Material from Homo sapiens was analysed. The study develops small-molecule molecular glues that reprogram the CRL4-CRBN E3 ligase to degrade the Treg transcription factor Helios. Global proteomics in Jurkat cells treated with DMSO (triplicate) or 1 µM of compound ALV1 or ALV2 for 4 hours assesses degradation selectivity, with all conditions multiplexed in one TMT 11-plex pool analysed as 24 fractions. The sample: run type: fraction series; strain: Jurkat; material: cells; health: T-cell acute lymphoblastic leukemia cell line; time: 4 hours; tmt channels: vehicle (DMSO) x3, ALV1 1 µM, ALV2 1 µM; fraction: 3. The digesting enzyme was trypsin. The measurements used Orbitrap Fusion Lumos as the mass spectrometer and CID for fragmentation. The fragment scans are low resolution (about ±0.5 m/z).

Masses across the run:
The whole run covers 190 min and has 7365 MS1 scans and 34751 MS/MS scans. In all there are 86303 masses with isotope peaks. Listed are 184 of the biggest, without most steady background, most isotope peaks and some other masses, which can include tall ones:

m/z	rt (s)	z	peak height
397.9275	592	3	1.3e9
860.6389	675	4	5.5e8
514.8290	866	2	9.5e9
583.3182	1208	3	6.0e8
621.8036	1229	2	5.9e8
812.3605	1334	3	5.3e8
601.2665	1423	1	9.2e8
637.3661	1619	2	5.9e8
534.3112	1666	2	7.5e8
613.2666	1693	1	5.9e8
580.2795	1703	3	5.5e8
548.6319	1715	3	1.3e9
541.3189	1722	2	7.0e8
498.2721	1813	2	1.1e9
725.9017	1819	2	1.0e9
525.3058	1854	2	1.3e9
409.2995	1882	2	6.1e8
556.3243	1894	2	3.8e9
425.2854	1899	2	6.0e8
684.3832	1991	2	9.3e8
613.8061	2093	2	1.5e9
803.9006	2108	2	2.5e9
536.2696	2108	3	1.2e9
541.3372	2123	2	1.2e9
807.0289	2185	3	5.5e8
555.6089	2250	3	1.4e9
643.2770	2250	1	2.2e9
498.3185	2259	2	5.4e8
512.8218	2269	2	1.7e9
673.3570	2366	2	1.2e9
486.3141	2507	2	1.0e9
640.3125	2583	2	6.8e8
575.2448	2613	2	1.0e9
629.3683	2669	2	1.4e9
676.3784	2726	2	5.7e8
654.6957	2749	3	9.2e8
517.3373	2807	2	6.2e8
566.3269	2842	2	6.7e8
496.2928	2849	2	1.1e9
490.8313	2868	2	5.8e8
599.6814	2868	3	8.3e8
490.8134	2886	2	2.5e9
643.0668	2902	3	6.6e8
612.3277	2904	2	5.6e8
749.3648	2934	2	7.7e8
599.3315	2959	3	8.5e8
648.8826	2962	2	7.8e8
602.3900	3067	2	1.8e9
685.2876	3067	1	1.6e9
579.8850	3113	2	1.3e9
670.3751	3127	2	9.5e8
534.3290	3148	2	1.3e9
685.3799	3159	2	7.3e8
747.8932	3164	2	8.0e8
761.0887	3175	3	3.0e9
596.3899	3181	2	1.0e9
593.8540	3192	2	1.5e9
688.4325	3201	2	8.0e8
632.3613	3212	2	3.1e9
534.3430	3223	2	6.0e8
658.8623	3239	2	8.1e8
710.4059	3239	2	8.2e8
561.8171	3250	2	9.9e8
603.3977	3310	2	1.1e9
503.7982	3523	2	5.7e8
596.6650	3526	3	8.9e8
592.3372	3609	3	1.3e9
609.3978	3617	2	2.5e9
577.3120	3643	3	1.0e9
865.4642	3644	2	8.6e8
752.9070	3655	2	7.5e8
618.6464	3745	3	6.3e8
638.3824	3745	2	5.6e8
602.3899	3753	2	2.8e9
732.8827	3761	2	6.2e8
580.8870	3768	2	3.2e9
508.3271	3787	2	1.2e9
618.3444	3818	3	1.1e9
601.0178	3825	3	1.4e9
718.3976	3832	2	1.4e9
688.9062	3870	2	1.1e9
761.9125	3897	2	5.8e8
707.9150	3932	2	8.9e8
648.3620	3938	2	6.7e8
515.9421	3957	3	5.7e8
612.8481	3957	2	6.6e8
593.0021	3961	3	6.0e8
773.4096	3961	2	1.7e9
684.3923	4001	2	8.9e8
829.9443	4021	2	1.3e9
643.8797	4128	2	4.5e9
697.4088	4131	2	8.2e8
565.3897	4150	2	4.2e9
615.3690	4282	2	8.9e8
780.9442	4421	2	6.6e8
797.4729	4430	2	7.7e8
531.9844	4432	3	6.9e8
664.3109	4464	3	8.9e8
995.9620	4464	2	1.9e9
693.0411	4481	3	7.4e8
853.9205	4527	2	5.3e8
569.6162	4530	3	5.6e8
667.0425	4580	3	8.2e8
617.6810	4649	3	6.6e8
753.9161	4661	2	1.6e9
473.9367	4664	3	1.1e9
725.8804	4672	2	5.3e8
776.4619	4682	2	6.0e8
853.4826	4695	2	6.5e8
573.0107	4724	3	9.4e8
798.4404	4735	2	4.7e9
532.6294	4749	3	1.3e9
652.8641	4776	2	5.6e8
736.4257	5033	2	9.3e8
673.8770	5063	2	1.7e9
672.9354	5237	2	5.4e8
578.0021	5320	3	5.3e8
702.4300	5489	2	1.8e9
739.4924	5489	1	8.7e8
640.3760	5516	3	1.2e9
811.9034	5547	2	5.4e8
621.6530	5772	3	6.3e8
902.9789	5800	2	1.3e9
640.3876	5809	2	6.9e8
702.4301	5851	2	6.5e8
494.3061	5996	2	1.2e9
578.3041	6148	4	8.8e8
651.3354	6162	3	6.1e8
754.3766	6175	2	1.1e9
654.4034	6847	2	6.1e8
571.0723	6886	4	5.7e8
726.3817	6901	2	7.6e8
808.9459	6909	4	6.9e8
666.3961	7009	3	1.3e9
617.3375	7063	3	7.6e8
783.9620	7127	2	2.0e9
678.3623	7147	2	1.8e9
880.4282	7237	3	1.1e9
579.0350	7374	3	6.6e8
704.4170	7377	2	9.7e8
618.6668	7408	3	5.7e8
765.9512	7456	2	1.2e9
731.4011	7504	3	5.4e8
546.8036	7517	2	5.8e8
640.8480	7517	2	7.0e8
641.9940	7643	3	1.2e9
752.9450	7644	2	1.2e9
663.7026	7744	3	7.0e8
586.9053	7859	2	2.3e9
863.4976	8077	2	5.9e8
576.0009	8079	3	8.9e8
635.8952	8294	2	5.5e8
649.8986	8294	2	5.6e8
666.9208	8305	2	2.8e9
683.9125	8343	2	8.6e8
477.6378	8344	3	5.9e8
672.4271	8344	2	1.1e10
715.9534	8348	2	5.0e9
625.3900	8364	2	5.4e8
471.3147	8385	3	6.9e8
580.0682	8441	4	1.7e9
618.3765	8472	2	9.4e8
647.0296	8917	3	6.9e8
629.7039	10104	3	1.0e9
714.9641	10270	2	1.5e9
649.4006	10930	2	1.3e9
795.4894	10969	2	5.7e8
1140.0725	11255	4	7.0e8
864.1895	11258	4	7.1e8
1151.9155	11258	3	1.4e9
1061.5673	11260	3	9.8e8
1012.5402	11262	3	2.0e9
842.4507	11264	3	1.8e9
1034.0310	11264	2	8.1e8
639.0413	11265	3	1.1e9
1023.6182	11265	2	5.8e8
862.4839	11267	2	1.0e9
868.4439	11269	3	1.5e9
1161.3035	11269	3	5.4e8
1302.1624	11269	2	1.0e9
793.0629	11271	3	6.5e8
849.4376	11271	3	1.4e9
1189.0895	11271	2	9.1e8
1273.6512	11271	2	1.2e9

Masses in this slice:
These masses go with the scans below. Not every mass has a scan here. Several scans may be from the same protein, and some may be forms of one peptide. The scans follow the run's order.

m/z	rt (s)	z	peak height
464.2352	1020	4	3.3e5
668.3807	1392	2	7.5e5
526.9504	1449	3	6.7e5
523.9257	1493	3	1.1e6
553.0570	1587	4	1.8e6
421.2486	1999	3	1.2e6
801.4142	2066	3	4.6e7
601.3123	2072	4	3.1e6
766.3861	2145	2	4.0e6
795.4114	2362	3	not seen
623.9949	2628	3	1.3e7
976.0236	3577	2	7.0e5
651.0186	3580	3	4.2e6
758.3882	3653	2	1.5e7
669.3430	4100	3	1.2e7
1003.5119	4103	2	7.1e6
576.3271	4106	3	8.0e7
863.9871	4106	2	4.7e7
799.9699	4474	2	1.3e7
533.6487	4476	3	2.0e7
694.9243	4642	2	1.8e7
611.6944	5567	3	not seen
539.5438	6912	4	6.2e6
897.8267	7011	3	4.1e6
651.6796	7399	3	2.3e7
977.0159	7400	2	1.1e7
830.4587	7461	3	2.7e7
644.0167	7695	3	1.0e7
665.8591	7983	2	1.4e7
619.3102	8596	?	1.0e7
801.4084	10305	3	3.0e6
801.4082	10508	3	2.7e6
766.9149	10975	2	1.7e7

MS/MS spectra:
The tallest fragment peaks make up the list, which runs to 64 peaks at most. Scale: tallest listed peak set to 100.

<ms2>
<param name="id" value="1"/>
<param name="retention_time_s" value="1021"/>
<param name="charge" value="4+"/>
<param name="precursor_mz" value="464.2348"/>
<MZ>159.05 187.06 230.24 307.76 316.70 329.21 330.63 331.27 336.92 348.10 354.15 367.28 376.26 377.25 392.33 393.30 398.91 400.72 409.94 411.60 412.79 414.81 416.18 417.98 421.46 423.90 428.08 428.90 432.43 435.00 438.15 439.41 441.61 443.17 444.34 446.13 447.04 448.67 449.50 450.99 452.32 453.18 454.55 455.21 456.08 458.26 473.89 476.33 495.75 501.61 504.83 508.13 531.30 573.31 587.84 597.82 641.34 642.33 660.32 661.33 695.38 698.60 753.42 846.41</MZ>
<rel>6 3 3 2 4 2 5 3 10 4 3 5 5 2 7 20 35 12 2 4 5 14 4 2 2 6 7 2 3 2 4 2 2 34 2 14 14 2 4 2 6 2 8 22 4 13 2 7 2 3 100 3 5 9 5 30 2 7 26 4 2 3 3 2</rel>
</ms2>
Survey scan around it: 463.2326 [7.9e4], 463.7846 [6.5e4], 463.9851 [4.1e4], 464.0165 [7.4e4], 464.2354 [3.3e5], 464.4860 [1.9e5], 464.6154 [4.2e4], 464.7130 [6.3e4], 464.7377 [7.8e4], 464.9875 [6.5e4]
Proposed sequence: [TMT6plex]-VEN[Deamidated]SWGEDHGHK[TMT6plex]
Chance of being right: 0.98
Lower-ranked matches: none
Protein: Bleomycin hydrolase (BLMH, Q13867)
Fragment annotation:
- Imm-W, 159.05
- b1, 329.21
- y7(3+), 336.92
- y1, 376.26
- y1 13C, 377.25
- y8(3+), 398.91
- b6-18(2+), 443.17
- b2, 458.26
- y6(2+), 476.33
- y7(2+), 504.83
- b3, 573.31
- y8(2+), 597.82
- b4-18, 642.33
- b4, 660.32
- b4 13C, 661.33
- b5, 846.41

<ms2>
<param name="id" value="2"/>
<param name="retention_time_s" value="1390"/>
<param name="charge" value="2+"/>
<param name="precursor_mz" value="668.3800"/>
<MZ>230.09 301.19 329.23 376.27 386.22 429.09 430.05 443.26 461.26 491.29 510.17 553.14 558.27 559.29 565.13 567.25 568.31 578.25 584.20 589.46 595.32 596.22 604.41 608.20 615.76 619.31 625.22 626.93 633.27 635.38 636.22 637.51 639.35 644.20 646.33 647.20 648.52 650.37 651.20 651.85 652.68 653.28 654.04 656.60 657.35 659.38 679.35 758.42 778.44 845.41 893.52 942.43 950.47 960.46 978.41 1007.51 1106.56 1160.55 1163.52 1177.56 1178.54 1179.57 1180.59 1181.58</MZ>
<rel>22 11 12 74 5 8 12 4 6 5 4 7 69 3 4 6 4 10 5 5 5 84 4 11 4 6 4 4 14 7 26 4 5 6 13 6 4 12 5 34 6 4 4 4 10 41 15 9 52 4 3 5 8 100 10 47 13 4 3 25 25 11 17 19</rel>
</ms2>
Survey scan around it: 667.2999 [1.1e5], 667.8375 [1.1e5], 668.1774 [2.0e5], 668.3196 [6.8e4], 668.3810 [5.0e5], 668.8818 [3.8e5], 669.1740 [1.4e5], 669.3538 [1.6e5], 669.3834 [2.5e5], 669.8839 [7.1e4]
Proposed sequence: [TMT6plex]-VGGDVTSDK[TMT6plex]
Chance of being right: 0.99
Lower-ranked matches: none
Protein: Leucine--tRNA ligase, mitochondrial (LARS2, Q15031)
Fragment annotation:
- a1, 301.19
- b1, 329.23
- y1, 376.27
- b2, 386.22
- b3, 443.26
- y2, 491.29
- b4, 558.27
- b4 13C, 559.29
- y3, 578.25
- b5-18, 639.35
- b5, 657.35
- parent-18(2+), 659.38
- y4, 679.35
- b6, 758.42
- y5, 778.44
- b7, 845.41
- y6, 893.52
- b8-18, 942.43
- y7, 950.47
- b8, 960.46
- y8, 1007.51

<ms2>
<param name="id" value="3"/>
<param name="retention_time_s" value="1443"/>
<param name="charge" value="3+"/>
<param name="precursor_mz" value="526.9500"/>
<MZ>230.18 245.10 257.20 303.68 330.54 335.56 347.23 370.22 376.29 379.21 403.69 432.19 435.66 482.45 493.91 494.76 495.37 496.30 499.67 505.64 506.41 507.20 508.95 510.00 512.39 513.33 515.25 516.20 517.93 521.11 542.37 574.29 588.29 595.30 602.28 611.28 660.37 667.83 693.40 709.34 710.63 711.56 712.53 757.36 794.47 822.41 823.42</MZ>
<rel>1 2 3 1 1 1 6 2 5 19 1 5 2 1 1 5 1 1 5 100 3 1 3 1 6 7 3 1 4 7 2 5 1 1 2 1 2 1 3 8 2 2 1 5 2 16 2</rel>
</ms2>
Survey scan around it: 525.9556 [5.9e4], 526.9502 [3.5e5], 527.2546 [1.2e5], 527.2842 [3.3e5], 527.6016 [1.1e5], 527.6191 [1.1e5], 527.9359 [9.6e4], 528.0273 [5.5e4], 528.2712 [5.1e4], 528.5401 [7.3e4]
Proposed sequence: [TMT6plex]-SN[Deamidated]YNLPM[Oxidation]HK[TMT6plex]
Chance of being right: 0.98
Lower-ranked matches: none
Protein: Large ribosomal subunit protein uL4 (RPL4, P36578)
Fragment annotation:
- y2(2+), 257.20
- y1, 376.29
- y4(2+), 379.21
- b2, 432.19
- y5(2+), 435.66
- y2, 513.33
- y7(2+), 574.29
- b4, 709.34
- y4, 757.36
- b5, 822.41
- b5 13C, 823.42

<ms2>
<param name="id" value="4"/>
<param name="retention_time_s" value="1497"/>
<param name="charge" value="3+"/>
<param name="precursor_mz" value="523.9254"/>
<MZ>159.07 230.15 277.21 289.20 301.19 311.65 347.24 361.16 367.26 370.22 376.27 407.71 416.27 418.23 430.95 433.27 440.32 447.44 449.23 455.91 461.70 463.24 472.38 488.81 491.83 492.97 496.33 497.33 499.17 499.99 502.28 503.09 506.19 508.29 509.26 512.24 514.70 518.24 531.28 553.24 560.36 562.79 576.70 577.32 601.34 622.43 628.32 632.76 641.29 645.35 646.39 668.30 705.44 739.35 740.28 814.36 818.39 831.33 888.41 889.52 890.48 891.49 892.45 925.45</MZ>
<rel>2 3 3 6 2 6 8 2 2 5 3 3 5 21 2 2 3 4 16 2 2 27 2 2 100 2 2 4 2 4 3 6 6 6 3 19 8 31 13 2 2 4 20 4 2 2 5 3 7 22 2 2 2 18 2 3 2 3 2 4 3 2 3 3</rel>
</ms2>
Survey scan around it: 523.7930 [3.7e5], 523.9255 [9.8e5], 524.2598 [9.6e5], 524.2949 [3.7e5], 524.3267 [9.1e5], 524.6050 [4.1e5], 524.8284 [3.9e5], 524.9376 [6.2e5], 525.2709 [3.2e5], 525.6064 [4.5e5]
Proposed sequence: [TMT6plex]-HGES[Formyl]AWNLENR
Chance of being right: 0.90
Lower-ranked matches: none
Protein: Phosphoglycerate mutase 1 (PGAM1, P18669)
Fragment annotation:
- Imm-W, 159.07
- b3(2+), 277.21
- y2, 289.20
- b1, 367.26
- b5(2+), 370.22
- y6(2+), 416.27
- y3, 418.23
- b6(2+), 463.24
- parent-18(3+), 518.24
- y4, 531.28
- b3, 553.24
- b8(2+), 576.70
- b9(2+), 641.29
- y5, 645.35
- y5 13C, 646.39
- b4, 668.30
- b5, 739.35
- b5 13C, 740.28
- y6, 831.33
- b6, 925.45

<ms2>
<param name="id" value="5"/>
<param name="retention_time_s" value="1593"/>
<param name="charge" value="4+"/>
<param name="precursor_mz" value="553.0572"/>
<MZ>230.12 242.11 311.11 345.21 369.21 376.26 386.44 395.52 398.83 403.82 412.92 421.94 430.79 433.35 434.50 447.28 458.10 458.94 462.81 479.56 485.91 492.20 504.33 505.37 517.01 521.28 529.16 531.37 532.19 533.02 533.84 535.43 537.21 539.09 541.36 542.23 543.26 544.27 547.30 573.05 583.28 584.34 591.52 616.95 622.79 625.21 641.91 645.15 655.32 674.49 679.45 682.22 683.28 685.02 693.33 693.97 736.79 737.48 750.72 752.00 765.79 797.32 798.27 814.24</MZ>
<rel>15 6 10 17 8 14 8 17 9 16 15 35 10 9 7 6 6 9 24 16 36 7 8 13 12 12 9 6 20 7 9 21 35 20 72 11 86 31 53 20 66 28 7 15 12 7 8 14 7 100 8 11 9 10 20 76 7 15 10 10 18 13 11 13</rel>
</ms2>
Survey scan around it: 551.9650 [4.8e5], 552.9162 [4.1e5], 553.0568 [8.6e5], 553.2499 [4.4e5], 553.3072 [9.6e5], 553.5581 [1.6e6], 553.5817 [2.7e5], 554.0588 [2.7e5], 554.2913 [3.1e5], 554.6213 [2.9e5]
Proposed sequence: [TMT6plex]-DTHPGSPGSPGPALRPLPAR
Chance of being right: 0.98
Lower-ranked matches: none
Protein: Zinc finger protein 444 (ZNF444, Q8N0Y2)
Fragment annotation:
- b1, 345.21
- b5(2+), 369.21
- b6(2+), 412.92
- y8(2+), 447.28
- y17(3+), 543.26
- y11(2+) or b10-18(2+), 573.05
- b3, 583.28
- b3 13C, 584.34
- y13(2+), 645.15
- y14(2+), 693.33
- y15(2+), 736.79
- b5, 737.48
- y16(2+), 765.79
- y17(2+), 814.24

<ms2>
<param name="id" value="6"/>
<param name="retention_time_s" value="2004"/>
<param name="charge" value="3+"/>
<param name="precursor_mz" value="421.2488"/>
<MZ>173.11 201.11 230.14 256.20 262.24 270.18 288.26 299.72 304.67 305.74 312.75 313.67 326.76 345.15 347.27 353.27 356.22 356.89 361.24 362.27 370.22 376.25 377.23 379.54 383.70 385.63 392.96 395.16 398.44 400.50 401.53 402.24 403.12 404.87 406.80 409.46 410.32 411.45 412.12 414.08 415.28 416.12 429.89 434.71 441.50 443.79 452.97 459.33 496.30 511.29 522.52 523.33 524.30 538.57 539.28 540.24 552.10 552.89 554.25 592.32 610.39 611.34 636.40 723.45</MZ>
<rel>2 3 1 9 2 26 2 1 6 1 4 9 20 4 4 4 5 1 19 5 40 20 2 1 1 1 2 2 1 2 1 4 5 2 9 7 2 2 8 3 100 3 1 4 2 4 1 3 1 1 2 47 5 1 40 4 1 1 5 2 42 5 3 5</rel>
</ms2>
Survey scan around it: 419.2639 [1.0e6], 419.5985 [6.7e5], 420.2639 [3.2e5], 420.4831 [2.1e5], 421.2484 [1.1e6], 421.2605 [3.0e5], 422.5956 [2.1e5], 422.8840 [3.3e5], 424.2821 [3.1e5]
Proposed sequence: VRWPSLM[Oxidation]K[TMT6plex]
Chance of being right: 0.75
Lower-ranked matches: [TMT6plex]-DAVHSFK[TMT6plex], probability 0.05; other, probability 0.20
Protein: F-box only protein 21 (FBXO21, O94952), if the peptide is right
Fragment annotation, taking the likeliest candidate:
- b2, 256.20
- b4(2+), 270.18
- b5(2+), 313.67
- b6-18(2+), 361.24
- b6(2+), 370.22
- y1, 376.25
- y1 13C, 377.23
- parent-18(3+), 415.28
- b7(2+), 443.79
- y2, 523.33
- y2 13C, 524.30
- b4, 539.28
- b4 13C, 540.24
- y3, 636.40
- y4, 723.45

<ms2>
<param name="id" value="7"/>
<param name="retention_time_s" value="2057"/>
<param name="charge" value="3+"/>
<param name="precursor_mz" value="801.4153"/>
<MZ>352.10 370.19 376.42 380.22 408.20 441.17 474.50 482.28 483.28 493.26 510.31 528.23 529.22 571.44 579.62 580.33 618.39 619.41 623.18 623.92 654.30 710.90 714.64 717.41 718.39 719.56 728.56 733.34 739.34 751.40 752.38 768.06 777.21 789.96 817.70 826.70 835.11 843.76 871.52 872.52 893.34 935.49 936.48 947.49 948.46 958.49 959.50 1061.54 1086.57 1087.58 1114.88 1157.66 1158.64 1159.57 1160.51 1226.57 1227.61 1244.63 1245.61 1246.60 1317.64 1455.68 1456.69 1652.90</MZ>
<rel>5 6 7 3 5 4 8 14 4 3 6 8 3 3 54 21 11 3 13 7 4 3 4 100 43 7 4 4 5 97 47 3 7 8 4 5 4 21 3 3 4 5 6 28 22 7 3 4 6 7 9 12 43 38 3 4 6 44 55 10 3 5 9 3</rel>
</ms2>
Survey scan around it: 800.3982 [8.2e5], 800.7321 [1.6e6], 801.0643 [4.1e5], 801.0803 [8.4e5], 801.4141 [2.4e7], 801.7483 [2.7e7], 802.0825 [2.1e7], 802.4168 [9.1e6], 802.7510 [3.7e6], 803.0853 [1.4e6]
Proposed sequence: [TMT6plex]-ATSEVPGSQASPNPVPGDGLHR
Chance of being right: 0.99
Lower-ranked matches: none
Protein: Target of EGR1 protein 1 (TOE1, Q96GM8)
Fragment annotation:
- y3-17, 408.20
- y4, 482.28
- y4 13C, 483.28
- y11(2+), 579.62
- b4, 618.39
- b4 13C, 619.41
- y12(2+) or b11(2+), 623.18
- y6, 654.30
- b5, 717.41
- b5 13C, 718.39
- b13(2+), 728.56
- y7-18, 733.34
- y7, 751.40
- y7 13C, 752.38
- b14-18(2+), 768.06
- y17(2+), 843.76
- b7, 871.52
- y9, 947.49
- b8, 958.49
- b8 13C, 959.50
- y10, 1061.54
- b9, 1086.57
- b21(2+), 1114.88
- b10, 1157.66
- y11, 1158.64
- y11 13C, 1159.57
- b11, 1244.63
- y12, 1245.61
- y12 13C, 1246.60
- b13, 1455.68

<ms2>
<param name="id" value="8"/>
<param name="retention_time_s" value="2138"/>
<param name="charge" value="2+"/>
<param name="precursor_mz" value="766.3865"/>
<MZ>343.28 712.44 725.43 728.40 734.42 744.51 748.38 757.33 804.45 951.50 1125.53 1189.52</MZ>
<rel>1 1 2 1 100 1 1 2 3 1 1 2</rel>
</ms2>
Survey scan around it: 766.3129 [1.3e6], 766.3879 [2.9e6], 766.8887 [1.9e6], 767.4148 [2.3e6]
Proposed sequence: [TMT6plex]-LSSSAEFTGM[Oxidation]TR
Chance of being right: 0.90
Lower-ranked matches: none
Protein: Leucine--tRNA ligase, mitochondrial (LARS2, Q15031)
Fragment annotation:
- b1, 343.28
- b6, 804.45
- b7, 951.50

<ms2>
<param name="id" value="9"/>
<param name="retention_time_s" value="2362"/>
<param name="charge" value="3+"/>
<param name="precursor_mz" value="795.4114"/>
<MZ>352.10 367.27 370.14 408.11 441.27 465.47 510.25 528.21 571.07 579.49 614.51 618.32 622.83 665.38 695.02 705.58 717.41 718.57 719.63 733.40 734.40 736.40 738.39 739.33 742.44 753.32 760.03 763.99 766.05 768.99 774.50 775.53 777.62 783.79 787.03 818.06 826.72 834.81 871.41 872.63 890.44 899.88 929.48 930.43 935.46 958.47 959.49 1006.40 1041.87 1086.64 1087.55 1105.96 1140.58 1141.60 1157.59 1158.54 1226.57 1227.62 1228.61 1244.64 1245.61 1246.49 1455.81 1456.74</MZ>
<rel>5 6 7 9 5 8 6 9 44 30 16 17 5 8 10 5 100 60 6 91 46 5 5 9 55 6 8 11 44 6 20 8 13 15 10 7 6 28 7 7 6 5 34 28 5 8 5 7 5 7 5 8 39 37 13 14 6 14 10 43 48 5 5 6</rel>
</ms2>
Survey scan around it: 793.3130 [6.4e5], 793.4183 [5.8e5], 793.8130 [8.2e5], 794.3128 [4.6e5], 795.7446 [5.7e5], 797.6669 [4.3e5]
Compared with scan 7, the neutral mass is about 18.01 Da lighter. Recurring here: scan 7's b4, b5, b7, b8, b9, b10, b11 and b13. Moved by the same mass, divided by the ion's charge: that scan's y7 to 733.40, y9 to 929.48, y11 to 1140.58, y11(2+) to 571.07, y12 to 1227.62.
Proposed sequence: [TMT6plex]-ATSEVPGSQASPNPVPGD[Dehydrated]GLHR
Chance of being right: 0.80
Lower-ranked matches: other, probability 0.20
Protein: Target of EGR1 protein 1 (TOE1, Q96GM8), if the peptide is right
Fragment annotation:
- y7(2+), 367.27
- y9(2+), 465.47
- y11(2+), 571.07
- b10(2+) or y5, 579.49
- y12(2+), 614.51
- b4, 618.32
- b11(2+), 622.83
- b5, 717.41
- b5 13C, 718.57
- y7, 733.40
- y7 13C, 734.40
- y17(2+), 834.81
- b7, 871.41
- y9, 929.48
- b8, 958.47
- b8 13C, 959.49
- b9, 1086.64
- b9 13C, 1087.55
- y11, 1140.58
- b10, 1157.59
- b11-18, 1226.57
- y12, 1227.62
- y12 13C, 1228.61
- b11, 1244.64
- b13, 1455.81

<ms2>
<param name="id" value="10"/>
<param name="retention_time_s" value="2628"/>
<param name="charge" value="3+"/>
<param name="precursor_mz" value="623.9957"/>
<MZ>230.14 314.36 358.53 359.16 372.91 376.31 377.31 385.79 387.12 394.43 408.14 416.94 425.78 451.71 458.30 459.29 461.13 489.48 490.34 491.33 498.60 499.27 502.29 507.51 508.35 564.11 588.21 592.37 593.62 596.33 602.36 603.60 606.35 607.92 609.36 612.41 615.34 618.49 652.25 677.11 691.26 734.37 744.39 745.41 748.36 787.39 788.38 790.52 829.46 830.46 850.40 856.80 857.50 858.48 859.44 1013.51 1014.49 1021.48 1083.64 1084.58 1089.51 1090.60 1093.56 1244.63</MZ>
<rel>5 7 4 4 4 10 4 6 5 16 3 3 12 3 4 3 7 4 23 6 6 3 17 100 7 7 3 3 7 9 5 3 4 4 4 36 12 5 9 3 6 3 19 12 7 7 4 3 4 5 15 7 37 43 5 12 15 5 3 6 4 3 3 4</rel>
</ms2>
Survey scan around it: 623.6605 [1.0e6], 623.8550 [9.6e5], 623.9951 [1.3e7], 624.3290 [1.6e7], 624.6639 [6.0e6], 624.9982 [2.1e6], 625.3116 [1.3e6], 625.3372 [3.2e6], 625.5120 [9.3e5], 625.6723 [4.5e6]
Proposed sequence: [TMT6plex]-SSGPWLPEC[Carbamidomethyl]HNK[TMT6plex]
Chance of being right: 0.99
Lower-ranked matches: none
Protein: Target of EGR1 protein 1 (TOE1, Q96GM8)
Fragment annotation:
- y1, 376.31
- y1 13C, 377.31
- y4(2+), 394.43
- y2, 490.34
- y2 13C, 491.33
- y6(2+), 507.51
- y3-18, 609.36
- b5, 744.39
- b5 13C, 745.41
- y4, 787.39
- y4 13C, 788.38
- b6, 857.50
- y6, 1013.51
- b8, 1083.64

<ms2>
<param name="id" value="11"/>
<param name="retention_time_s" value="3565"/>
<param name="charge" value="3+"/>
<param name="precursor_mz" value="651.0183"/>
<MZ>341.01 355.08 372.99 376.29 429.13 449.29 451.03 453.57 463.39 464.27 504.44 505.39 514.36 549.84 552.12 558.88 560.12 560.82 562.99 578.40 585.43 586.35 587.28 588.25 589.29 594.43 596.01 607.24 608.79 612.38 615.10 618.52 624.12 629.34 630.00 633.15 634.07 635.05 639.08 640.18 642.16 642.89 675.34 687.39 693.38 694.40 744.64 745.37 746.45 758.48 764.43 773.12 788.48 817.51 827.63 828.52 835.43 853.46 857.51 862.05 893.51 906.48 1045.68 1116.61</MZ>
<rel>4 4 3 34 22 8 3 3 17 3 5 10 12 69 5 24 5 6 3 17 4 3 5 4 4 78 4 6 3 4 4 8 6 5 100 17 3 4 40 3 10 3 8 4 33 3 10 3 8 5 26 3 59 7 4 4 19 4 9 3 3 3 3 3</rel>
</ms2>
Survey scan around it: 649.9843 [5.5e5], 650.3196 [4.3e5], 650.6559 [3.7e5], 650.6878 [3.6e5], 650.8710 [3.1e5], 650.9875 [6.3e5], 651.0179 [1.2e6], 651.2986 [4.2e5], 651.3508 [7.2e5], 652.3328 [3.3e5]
Proposed sequence: [TMT6plex]-EVQSALSTAAADDSK[TMT6plex]
Chance of being right: 0.99
Lower-ranked matches: none
Protein: Chromodomain Y-like protein (CDYL, Q9Y232)
Fragment annotation:
- y1, 376.29
- y2, 463.39
- y2 13C, 464.27
- y8(2+), 504.44
- b8-18(2+), 514.36
- b9-18(2+), 549.84
- b9(2+), 558.88
- y3, 578.40
- b10(2+), 594.43
- b11(2+), 630.00
- y4-18, 675.34
- b12(2+), 687.39
- y4, 693.38
- y4 13C, 694.40
- y5-18, 746.45
- y5, 764.43
- b14(2+), 788.48
- y6-18, 817.51
- y6, 835.43
- b6, 857.51
- y7, 906.48
- b8, 1045.68
- b9, 1116.61

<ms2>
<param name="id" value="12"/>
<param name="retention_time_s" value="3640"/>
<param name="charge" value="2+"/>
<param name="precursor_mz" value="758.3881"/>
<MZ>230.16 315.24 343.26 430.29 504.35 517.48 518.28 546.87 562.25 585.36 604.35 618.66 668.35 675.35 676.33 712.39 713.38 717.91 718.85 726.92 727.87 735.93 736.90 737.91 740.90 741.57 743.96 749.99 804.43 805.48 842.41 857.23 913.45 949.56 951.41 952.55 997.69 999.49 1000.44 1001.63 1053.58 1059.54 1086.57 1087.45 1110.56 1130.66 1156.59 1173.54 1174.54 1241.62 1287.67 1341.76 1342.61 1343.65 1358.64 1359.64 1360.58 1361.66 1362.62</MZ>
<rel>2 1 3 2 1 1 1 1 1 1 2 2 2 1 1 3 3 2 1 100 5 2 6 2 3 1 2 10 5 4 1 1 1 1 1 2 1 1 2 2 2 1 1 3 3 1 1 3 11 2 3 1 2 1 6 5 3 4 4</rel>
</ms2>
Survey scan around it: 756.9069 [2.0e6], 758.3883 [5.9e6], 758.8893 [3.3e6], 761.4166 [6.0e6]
Proposed sequence: [TMT6plex]-LSSSAEFTGMTR
Chance of being right: 0.90
Lower-ranked matches: none
Protein: Leucine--tRNA ligase, mitochondrial (LARS2, Q15031)
Fragment annotation:
- b1, 343.26
- y6, 712.39
- b6, 804.43
- y11, 1173.54

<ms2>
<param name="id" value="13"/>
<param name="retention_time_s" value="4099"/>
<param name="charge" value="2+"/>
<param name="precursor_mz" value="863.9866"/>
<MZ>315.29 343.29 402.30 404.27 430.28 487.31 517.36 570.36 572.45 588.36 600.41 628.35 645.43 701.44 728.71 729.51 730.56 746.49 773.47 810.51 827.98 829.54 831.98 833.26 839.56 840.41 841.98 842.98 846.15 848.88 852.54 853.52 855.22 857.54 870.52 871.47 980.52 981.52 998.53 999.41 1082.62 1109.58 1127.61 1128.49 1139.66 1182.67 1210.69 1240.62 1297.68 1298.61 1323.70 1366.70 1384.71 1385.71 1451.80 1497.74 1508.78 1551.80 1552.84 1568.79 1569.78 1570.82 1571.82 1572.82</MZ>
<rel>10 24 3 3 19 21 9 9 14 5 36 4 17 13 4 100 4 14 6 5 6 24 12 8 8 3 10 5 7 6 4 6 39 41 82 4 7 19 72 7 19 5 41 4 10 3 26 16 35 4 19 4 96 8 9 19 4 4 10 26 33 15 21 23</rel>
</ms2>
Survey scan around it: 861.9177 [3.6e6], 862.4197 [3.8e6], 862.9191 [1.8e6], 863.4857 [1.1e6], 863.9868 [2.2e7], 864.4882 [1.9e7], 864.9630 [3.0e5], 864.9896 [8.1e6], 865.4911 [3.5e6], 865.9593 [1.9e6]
Proposed sequence: [TMT6plex]-LSGLEQPQGALQTR
Chance of being right: 0.99
Lower-ranked matches: none
Protein: WD repeat-containing protein 74 (WDR74, Q6RFH5)
Fragment annotation:
- a1, 315.29
- b1, 343.29
- a2, 402.30
- y3, 404.27
- b2, 430.28
- b3, 487.31
- y4, 517.36
- y5-18, 570.36
- a4, 572.45
- y5, 588.36
- b4, 600.41
- y6-17, 628.35
- y6, 645.43
- a5, 701.44
- b5, 729.51
- b5 13C, 730.56
- y7, 773.47
- a6, 829.54
- b6-18, 839.56
- y8-18, 852.54
- y8-17, 853.52
- parent-18(2+), 855.22
- b6, 857.54
- y8, 870.52
- y8 13C, 871.47
- y9-18, 980.52
- y9-17, 981.52
- y9, 998.53
- y9 13C, 999.41
- b8, 1082.62
- y10-18, 1109.58
- y10, 1127.61
- y10 13C, 1128.49
- b9, 1139.66
- a10, 1182.67
- b10, 1210.69
- y11, 1240.62
- y12, 1297.68
- y12 13C, 1298.61
- b11, 1323.70
- y13-18, 1366.70
- y13, 1384.71
- y13 13C, 1385.71
- b12, 1451.80
- b13, 1552.84

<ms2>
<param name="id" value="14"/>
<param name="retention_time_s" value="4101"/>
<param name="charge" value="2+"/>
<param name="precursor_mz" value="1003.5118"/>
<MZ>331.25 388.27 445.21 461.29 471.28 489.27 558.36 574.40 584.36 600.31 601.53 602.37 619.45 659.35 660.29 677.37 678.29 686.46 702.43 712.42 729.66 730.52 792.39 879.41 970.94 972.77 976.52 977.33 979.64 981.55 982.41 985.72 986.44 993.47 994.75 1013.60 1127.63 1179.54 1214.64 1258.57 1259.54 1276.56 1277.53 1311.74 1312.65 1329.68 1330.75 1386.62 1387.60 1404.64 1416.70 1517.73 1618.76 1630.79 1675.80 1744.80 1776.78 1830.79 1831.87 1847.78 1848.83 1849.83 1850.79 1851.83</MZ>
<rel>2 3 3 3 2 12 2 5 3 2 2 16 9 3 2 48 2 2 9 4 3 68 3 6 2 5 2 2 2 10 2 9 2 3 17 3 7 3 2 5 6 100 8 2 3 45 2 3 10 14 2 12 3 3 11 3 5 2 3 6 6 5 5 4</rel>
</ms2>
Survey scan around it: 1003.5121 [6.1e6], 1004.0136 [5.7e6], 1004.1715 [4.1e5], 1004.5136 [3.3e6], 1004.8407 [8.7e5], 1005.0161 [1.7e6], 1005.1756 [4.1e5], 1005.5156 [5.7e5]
Proposed sequence: [TMT6plex]-TGTLQPWNSDSTLNSR
Chance of being right: 0.99
Lower-ranked matches: none
Protein: Rac GTPase-activating protein 1 (RACGAP1, Q9H0H5)
Fragment annotation:
- b1, 331.25
- b2, 388.27
- a3, 461.29
- y4 or b3, 489.27
- a4, 574.40
- b4-18, 584.36
- b4, 602.37
- y6-18, 659.35
- y6, 677.37
- y6 13C, 678.29
- a5, 702.43
- b5-18, 712.42
- b5, 730.52
- y7, 792.39
- y8, 879.41
- y9-17, 976.52
- y9, 993.47
- parent-18(2+), 994.75
- b7, 1013.60
- b8, 1127.63
- y10, 1179.54
- b9, 1214.64
- y11-18, 1258.57
- y11-17, 1259.54
- y11, 1276.56
- y11 13C, 1277.53
- b10-18, 1311.74
- b10-17, 1312.65
- b10, 1329.68
- b10 13C, 1330.75
- y12-18, 1386.62
- y12-17, 1387.60
- y12, 1404.64
- b11, 1416.70
- y13 or b12, 1517.73
- y14, 1618.76
- b13, 1630.79
- y15, 1675.80
- b14, 1744.80
- b15, 1831.87

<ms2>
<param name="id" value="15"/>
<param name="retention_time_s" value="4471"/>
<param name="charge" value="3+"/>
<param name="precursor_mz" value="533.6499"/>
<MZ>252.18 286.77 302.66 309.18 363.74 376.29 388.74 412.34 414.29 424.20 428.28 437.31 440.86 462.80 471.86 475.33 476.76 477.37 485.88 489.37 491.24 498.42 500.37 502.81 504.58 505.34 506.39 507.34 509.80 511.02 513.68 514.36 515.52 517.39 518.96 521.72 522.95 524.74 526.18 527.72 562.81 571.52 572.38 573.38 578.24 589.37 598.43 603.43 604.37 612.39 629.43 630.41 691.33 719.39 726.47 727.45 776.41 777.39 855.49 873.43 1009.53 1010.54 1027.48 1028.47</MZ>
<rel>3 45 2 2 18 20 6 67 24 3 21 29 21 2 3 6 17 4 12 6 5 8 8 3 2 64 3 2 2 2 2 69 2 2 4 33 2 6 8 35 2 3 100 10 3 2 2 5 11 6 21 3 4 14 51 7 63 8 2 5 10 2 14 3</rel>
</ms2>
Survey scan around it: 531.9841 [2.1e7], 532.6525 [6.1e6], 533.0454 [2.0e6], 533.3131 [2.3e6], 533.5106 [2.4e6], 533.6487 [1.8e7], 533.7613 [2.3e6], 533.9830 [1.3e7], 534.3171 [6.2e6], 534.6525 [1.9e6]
Proposed sequence: [TMT6plex]-QFVDGPPGPVK[TMT6plex]
Chance of being right: 0.99
Lower-ranked matches: none
Protein: Rac GTPase-activating protein 1 (RACGAP1, Q9H0H5)
Fragment annotation:
- y3(2+), 286.77
- y5(2+), 363.74
- y1, 376.29
- b5(2+), 388.74
- y6(2+), 412.34
- b6-18(2+), 428.28
- b6(2+), 437.31
- y7(2+), 440.86
- y2, 475.33
- b7-18(2+), 476.76
- b7(2+), 485.88
- y8(2+), 498.42
- b2, 505.34
- b2 13C, 506.39
- b8(2+), 514.36
- parent-18(3+), 527.72
- b9(2+), 562.81
- y3, 572.38
- y3 13C, 573.38
- b10-18(2+), 603.43
- b3, 604.37
- y4, 629.43
- y4 13C, 630.41
- b4, 719.39
- y5, 726.47
- y5 13C, 727.45
- b5, 776.41
- b5 13C, 777.39
- b6-18, 855.49
- b6, 873.43
- b8-18, 1009.53
- b8, 1027.48
- b8 13C, 1028.47

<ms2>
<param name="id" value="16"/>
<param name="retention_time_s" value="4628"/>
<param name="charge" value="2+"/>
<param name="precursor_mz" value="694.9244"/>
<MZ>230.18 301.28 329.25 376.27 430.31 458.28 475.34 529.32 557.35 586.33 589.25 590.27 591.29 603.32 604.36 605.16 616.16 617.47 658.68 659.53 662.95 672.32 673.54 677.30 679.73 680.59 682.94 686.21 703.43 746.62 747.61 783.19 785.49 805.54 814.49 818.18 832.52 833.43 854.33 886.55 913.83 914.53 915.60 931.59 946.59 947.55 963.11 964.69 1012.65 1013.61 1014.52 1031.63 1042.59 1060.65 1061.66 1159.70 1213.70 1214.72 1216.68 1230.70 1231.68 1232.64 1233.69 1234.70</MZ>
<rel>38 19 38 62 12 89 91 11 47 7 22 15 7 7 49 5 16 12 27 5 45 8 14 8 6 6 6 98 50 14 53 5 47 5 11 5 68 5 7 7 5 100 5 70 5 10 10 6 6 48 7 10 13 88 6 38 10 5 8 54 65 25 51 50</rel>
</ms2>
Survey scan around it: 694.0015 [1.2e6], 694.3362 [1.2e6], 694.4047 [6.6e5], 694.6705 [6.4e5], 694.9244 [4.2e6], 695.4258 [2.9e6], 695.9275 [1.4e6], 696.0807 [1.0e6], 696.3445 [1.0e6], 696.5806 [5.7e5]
Proposed sequence: [TMT6plex]-VEVEVEVK[TMT6plex]
Chance of being right: 0.99
Lower-ranked matches: none
Protein: E3 ubiquitin-protein ligase ZFP91 (ZFP91, Q96JP5)
Fragment annotation:
- a1, 301.28
- b1, 329.25
- y1, 376.27
- a2, 430.31
- b2, 458.28
- y2, 475.34
- a3, 529.32
- b3, 557.35
- y3-18, 586.33
- y3, 604.36
- parent-18(2+), 686.21
- y4, 703.43
- b5, 785.49
- y5-18, 814.49
- y5, 832.52
- y5 13C, 833.43
- a6, 886.55
- b6, 914.53
- b6 13C, 915.60
- y6, 931.59
- b7, 1013.61
- b7 13C, 1014.52
- y7-18, 1042.59
- y7, 1060.65
- y7 13C, 1061.66

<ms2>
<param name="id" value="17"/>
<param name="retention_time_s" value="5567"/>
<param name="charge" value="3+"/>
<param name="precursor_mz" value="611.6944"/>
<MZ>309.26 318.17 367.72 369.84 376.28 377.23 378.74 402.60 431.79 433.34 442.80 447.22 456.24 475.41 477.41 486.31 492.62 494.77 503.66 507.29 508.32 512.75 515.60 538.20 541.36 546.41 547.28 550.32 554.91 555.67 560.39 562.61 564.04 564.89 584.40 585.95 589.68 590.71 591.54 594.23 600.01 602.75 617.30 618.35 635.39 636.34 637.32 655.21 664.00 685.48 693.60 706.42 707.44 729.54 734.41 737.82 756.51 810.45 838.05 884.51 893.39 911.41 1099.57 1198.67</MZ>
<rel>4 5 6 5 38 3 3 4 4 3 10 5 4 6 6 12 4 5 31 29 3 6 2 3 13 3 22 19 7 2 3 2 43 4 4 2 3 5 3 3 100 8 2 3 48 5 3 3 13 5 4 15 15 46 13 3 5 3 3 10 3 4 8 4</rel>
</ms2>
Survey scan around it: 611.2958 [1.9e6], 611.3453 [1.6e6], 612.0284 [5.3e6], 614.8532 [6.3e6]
Proposed sequence: [TMT6plex]-LQLTAQSQVQMK[TMT6plex]
Chance of being right: 0.99
Lower-ranked matches: none
Protein: Menin (MEN1, O00255)
Fragment annotation:
- y3(2+), 318.17
- y4(2+), 367.72
- y1, 376.28
- y1 13C, 377.23
- b6(2+), 442.80
- y6(2+), 475.41
- b7(2+), 486.31
- y2, 507.29
- y2 13C, 508.32
- b8-18(2+), 541.36
- b8(2+), 550.32
- b3, 584.40
- b9(2+), 600.01
- y3-17, 618.35
- y3, 635.39
- y3 13C, 636.34
- b10(2+), 664.00
- b4, 685.48
- b11(2+), 729.54
- y4, 734.41
- b5, 756.51
- b6, 884.51
- b8, 1099.57
- b9, 1198.67

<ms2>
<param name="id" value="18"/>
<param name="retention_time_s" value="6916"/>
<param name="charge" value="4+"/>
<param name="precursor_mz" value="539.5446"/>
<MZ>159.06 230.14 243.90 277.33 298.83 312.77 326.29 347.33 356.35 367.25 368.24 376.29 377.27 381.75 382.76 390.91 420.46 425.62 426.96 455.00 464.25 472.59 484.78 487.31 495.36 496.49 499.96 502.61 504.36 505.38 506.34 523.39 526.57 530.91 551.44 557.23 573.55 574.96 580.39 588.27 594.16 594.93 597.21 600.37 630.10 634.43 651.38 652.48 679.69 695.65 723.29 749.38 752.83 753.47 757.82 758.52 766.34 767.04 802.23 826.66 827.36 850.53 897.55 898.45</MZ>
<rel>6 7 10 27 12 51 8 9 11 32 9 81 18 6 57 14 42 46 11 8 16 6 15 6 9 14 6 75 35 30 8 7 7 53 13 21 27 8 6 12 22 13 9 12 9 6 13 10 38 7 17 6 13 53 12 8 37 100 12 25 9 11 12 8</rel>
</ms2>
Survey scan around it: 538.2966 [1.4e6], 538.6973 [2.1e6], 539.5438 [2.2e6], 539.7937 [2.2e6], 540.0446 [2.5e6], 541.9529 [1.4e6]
Proposed sequence: [TMT6plex]-HWASSPLHIMDFQK[TMT6plex]
Chance of being right: 0.99
Lower-ranked matches: none
Protein: Guanine nucleotide exchange protein SMCR8 (SMCR8, Q8TEV9)
Fragment annotation:
- Imm-W, 159.06
- b2(2+), 277.33
- b3(2+), 312.77
- y3(2+), 326.29
- b4(2+), 356.35
- b1, 367.25
- b1 13C, 368.24
- y1, 376.29
- y1 13C, 377.27
- b8(3+), 382.76
- b9(3+), 420.46
- b10(3+), 464.25
- y2-17, 487.31
- b11(3+), 502.61
- y2, 504.36
- b8(2+), 573.55
- b13(3+), 594.16
- y13(3+), 597.21
- b9(2+), 630.10
- y3-17, 634.43
- y3, 651.38
- y9(2+), 679.69
- b10(2+), 695.65
- y10(2+), 723.29
- y4-17, 749.38
- b11(2+), 752.83
- y4 or y11(2+), 766.34
- y12(2+), 802.23
- b12(2+), 826.66
- y5, 897.55
- y5 13C, 898.45

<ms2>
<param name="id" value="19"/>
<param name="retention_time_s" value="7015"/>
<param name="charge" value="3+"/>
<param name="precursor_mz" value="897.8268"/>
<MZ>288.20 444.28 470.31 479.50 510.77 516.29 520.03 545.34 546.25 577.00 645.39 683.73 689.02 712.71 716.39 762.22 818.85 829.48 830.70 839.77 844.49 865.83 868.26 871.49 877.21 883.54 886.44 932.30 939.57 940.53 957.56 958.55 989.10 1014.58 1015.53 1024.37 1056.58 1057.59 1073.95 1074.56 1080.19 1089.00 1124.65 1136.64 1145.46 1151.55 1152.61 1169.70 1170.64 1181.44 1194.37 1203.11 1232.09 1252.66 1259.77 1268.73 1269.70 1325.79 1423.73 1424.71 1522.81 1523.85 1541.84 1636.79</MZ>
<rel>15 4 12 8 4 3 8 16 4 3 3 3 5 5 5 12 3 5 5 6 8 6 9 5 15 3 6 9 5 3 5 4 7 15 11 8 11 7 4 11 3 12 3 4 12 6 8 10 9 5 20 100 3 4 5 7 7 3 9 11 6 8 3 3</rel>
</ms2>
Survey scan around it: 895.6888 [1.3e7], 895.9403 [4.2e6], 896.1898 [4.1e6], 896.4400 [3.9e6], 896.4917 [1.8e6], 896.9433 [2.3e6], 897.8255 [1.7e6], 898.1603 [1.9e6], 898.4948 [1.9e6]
Proposed sequence: [TMT6plex]-TLTPGGNSVIVGNTHGQLAEIDLR
Chance of being right: 0.98
Lower-ranked matches: none
Protein: WD repeat-containing protein 74 (WDR74, Q6RFH5)
Fragment annotation:
- y2, 288.20
- b2, 444.28
- y8(2+) or b8(2+), 479.50
- y4, 516.29
- b3, 545.34
- b3 13C, 546.25
- y5, 645.39
- y6, 716.39
- y14(2+) or b14-18(2+), 762.22
- y7, 829.48
- y16(2+) or b16(2+), 868.26
- b17(2+), 932.30
- y9, 1014.58
- y9 13C, 1015.53
- b19(2+), 1024.37
- b9, 1056.58
- b9 13C, 1057.59
- y21(2+), 1074.56
- b20(2+), 1089.00
- y22(2+), 1124.65
- b21(2+), 1145.46
- y10, 1151.55
- b10-17, 1152.61
- b10, 1169.70
- b10 13C, 1170.64
- b22(2+), 1203.11
- y11, 1252.66
- b11, 1268.73
- b12, 1325.79
- y13, 1423.73
- y14, 1522.81
- b14-17, 1523.85

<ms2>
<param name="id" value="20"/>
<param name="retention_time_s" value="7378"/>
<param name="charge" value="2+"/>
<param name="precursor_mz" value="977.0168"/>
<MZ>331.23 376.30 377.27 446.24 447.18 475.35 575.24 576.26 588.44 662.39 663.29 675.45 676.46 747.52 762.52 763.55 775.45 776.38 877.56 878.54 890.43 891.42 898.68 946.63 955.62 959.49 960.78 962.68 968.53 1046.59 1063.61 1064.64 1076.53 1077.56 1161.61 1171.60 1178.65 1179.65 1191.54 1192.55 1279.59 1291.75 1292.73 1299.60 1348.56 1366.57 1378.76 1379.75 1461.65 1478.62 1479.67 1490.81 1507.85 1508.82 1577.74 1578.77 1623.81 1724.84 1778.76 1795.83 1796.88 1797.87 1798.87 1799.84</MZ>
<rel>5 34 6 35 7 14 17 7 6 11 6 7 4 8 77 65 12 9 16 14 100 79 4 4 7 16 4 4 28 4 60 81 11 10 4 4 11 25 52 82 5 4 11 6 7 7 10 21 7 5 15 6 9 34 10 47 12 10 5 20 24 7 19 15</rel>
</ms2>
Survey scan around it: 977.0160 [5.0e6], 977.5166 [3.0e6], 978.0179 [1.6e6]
Proposed sequence: [TMT6plex]-TDESLDWDSSLVK[TMT6plex]
Chance of being right: 0.99
Lower-ranked matches: none
Protein: Rac GTPase-activating protein 1 (RACGAP1, Q9H0H5)
Fragment annotation:
- b1, 331.23
- y1, 376.30
- y1 13C, 377.27
- b2, 446.24
- b2 13C, 447.18
- y2, 475.35
- b3, 575.24
- b3 13C, 576.26
- y3, 588.44
- b4, 662.39
- b4 13C, 663.29
- y4, 675.45
- y4 13C, 676.46
- a5, 747.52
- y5, 762.52
- b5, 775.45
- y6, 877.56
- b6, 890.43
- y7-17, 1046.59
- y7, 1063.61
- b7, 1076.53
- y8-17, 1161.61
- y8, 1178.65
- b8, 1191.54
- y9, 1291.75
- b10-17, 1348.56
- y10, 1378.76
- b11-17, 1461.65
- b11, 1478.62
- y11-17, 1490.81
- y11, 1507.85
- b12, 1577.74

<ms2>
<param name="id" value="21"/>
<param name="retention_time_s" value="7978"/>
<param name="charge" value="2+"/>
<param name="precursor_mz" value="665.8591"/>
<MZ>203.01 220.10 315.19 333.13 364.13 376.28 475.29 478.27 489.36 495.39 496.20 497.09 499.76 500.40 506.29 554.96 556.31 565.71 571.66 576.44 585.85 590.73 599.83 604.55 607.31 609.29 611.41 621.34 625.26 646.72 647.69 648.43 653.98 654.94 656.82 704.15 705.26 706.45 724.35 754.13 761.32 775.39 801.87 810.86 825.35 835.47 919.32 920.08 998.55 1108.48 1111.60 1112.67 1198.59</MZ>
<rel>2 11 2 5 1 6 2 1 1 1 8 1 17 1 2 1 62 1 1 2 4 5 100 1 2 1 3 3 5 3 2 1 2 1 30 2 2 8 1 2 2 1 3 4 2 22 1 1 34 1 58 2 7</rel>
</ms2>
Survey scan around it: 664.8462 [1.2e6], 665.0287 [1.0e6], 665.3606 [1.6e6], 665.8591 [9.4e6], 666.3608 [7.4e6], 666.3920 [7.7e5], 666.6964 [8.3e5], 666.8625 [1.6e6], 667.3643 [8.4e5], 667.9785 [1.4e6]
Proposed sequence: [TMT6plex]-LYTVEYLSN
Chance of being right: 0.99
Lower-ranked matches: none
Protein: Bleomycin hydrolase (BLMH, Q13867)
Fragment annotation:
- y2, 220.10
- y3, 333.13
- y4, 496.20
- y4 13C, 497.09
- y5, 625.26
- parent-18(2+), 656.82
- b4, 706.45
- b5, 835.47
- b6, 998.55
- b7, 1111.60
- b7 13C, 1112.67
- b8, 1198.59

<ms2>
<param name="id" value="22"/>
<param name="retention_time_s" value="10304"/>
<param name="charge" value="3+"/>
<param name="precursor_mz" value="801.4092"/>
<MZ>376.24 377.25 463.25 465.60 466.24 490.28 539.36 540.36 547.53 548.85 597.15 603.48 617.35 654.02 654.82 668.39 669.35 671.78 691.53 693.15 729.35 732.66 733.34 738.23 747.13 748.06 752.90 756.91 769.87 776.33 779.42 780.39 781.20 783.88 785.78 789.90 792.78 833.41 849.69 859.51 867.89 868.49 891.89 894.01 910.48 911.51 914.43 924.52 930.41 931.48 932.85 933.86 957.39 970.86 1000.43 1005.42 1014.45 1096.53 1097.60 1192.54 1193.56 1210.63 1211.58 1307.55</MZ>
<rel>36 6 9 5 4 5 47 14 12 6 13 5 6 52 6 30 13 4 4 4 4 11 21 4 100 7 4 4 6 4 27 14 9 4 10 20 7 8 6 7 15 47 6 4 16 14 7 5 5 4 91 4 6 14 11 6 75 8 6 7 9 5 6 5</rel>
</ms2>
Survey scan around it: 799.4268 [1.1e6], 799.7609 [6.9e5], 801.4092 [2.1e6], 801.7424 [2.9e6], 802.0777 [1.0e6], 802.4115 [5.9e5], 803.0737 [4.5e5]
Proposed sequence: [TMT6plex]-HYSPTDYVNWLEEYK[TMT6plex]
Chance of being right: 0.99
Lower-ranked matches: none
Protein: F-box only protein 21 (FBXO21, O94952)
Fragment annotation:
- y1, 376.24
- y1 13C, 377.25
- y2, 539.36
- y2 13C, 540.36
- b7(2+), 547.53
- y6(2+), 548.85
- b8(2+) or y7-18(2+), 597.15
- b3, 617.35
- b9(2+), 654.02
- y3, 668.39
- y3 13C, 669.35
- b10(2+), 747.13
- y4-18, 779.42
- y4-18 13C, 780.39
- y10-18(2+) or y10-17(2+), 785.78
- b12(2+), 867.89
- y5, 910.48
- b6, 930.41
- b13(2+), 932.85
- b14(2+), 1014.45
- y6, 1096.53
- y6 13C, 1097.60
- b8, 1192.54
- y7-17, 1193.56
- y7, 1210.63

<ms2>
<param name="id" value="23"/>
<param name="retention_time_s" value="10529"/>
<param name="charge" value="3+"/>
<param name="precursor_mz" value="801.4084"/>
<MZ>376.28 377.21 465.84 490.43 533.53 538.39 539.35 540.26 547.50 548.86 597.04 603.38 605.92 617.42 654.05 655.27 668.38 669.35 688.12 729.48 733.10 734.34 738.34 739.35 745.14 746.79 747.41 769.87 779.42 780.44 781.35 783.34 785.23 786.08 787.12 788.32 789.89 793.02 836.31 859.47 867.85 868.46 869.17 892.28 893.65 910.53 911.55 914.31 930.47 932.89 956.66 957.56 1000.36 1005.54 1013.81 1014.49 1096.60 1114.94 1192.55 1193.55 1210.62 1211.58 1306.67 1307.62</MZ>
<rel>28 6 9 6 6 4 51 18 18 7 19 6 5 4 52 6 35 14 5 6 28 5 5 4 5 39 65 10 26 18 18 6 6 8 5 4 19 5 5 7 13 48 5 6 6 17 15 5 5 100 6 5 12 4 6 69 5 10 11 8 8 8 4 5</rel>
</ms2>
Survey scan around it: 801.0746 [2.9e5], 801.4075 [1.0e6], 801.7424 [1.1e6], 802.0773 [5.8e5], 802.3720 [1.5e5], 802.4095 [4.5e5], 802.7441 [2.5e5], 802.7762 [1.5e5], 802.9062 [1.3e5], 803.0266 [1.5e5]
Same precursor as scan 22, but 4 min later. Shared peaks include that scan's b13(2+), y1, y2, y3, y5, y6, y6(2+) and y7.
Proposed sequence: [TMT6plex]-HYSPTDYVNWLEEYK[TMT6plex]
Chance of being right: 0.99
Lower-ranked matches: none
Protein: F-box only protein 21 (FBXO21, O94952)
Fragment annotation:
- y1, 376.28
- y1 13C, 377.21
- b6(2+), 465.84
- y2, 539.35
- y2 13C, 540.26
- b7(2+), 547.50
- y6(2+), 548.86
- b8(2+) or y7-18(2+), 597.04
- y7(2+), 605.92
- b3, 617.42
- b9(2+), 654.05
- y3, 668.38
- y3 13C, 669.35
- b10(2+), 746.79
- y4-18, 779.42
- b12(2+), 867.85
- y5, 910.53
- b6, 930.47
- b13(2+), 932.89
- y6, 1096.60
- b8, 1192.55
- b8 13C, 1193.55
- y7, 1210.62
- b9, 1306.67

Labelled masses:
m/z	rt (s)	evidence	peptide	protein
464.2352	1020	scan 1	[TMT6plex]-VEN[Deamidated]SWGEDHGHK[TMT6plex]	BLMH
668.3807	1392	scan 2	[TMT6plex]-VGGDVTSDK[TMT6plex]	LARS2
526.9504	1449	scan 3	[TMT6plex]-SN[Deamidated]YNLPM[Oxidation]HK[TMT6plex]	RPL4
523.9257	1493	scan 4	[TMT6plex]-HGES[Formyl]AWNLENR	PGAM1
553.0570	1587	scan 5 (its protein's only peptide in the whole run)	[TMT6plex]-DTHPGSPGSPGPALRPLPAR	ZNF444 (rests on one peptide)
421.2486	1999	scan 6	VRWPSLM[Oxidation]K[TMT6plex] (uncertain)	FBXO21, if the peptide is right
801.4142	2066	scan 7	[TMT6plex]-ATSEVPGSQASPNPVPGDGLHR	TOE1
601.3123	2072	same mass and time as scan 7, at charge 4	[TMT6plex]-ATSEVPGSQASPNPVPGDGLHR	TOE1
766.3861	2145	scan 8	[TMT6plex]-LSSSAEFTGM[Oxidation]TR	LARS2
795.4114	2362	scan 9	[TMT6plex]-ATSEVPGSQASPNPVPGD[Dehydrated]GLHR (uncertain)	TOE1, if the peptide is right
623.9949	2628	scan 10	[TMT6plex]-SSGPWLPEC[Carbamidomethyl]HNK[TMT6plex]	TOE1
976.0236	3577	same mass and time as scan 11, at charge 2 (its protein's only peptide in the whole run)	[TMT6plex]-EVQSALSTAAADDSK[TMT6plex]	CDYL (rests on one peptide)
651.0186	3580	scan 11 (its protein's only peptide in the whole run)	[TMT6plex]-EVQSALSTAAADDSK[TMT6plex]	CDYL (rests on one peptide)
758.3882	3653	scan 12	[TMT6plex]-LSSSAEFTGMTR	LARS2
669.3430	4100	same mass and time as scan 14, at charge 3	[TMT6plex]-TGTLQPWNSDSTLNSR	RACGAP1
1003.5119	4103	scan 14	[TMT6plex]-TGTLQPWNSDSTLNSR	RACGAP1
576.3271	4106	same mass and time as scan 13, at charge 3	[TMT6plex]-LSGLEQPQGALQTR	WDR74
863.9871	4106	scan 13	[TMT6plex]-LSGLEQPQGALQTR	WDR74
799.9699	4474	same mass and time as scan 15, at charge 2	[TMT6plex]-QFVDGPPGPVK[TMT6plex]	RACGAP1
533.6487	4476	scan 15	[TMT6plex]-QFVDGPPGPVK[TMT6plex]	RACGAP1
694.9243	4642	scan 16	[TMT6plex]-VEVEVEVK[TMT6plex]	ZFP91
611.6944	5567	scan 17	[TMT6plex]-LQLTAQSQVQMK[TMT6plex]	MEN1
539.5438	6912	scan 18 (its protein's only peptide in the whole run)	[TMT6plex]-HWASSPLHIMDFQK[TMT6plex]	SMCR8 (rests on one peptide)
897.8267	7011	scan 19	[TMT6plex]-TLTPGGNSVIVGNTHGQLAEIDLR	WDR74
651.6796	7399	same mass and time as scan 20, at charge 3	[TMT6plex]-TDESLDWDSSLVK[TMT6plex]	RACGAP1
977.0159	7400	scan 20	[TMT6plex]-TDESLDWDSSLVK[TMT6plex]	RACGAP1
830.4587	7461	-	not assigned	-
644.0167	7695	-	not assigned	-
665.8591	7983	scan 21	[TMT6plex]-LYTVEYLSN	BLMH
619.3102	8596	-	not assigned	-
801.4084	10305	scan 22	[TMT6plex]-HYSPTDYVNWLEEYK[TMT6plex]	FBXO21
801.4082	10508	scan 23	[TMT6plex]-HYSPTDYVNWLEEYK[TMT6plex]	FBXO21
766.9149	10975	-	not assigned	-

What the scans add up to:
- Scans 1 and 21: 2 peptides of Bleomycin hydrolase (BLMH, Q13867). These scans cover residues 283-291 and 394-405 of its 455 residues.
- Scans 2, 8 and 12: 2 peptides of Leucine--tRNA ligase, mitochondrial (LARS2, Q15031). These scans cover residues 408-419 and 435-443 of its 903 residues.
- Scans 7 and 10: 2 peptides of Target of EGR1 protein 1 (TOE1, Q96GM8). These scans cover residues 418-439 and 464-475 of its 510 residues. Scan 9 may belong here too.
- Scans 13 and 19: 2 peptides of WD repeat-containing protein 74 (WDR74, Q6RFH5). These scans cover residues 234-257 and 360-373 of its 385 residues.
- Scans 14, 15 and 20: 3 peptides of Rac GTPase-activating protein 1 (RACGAP1, Q9H0H5). These scans cover residues 161-173, 189-199 and 249-264 of its 632 residues.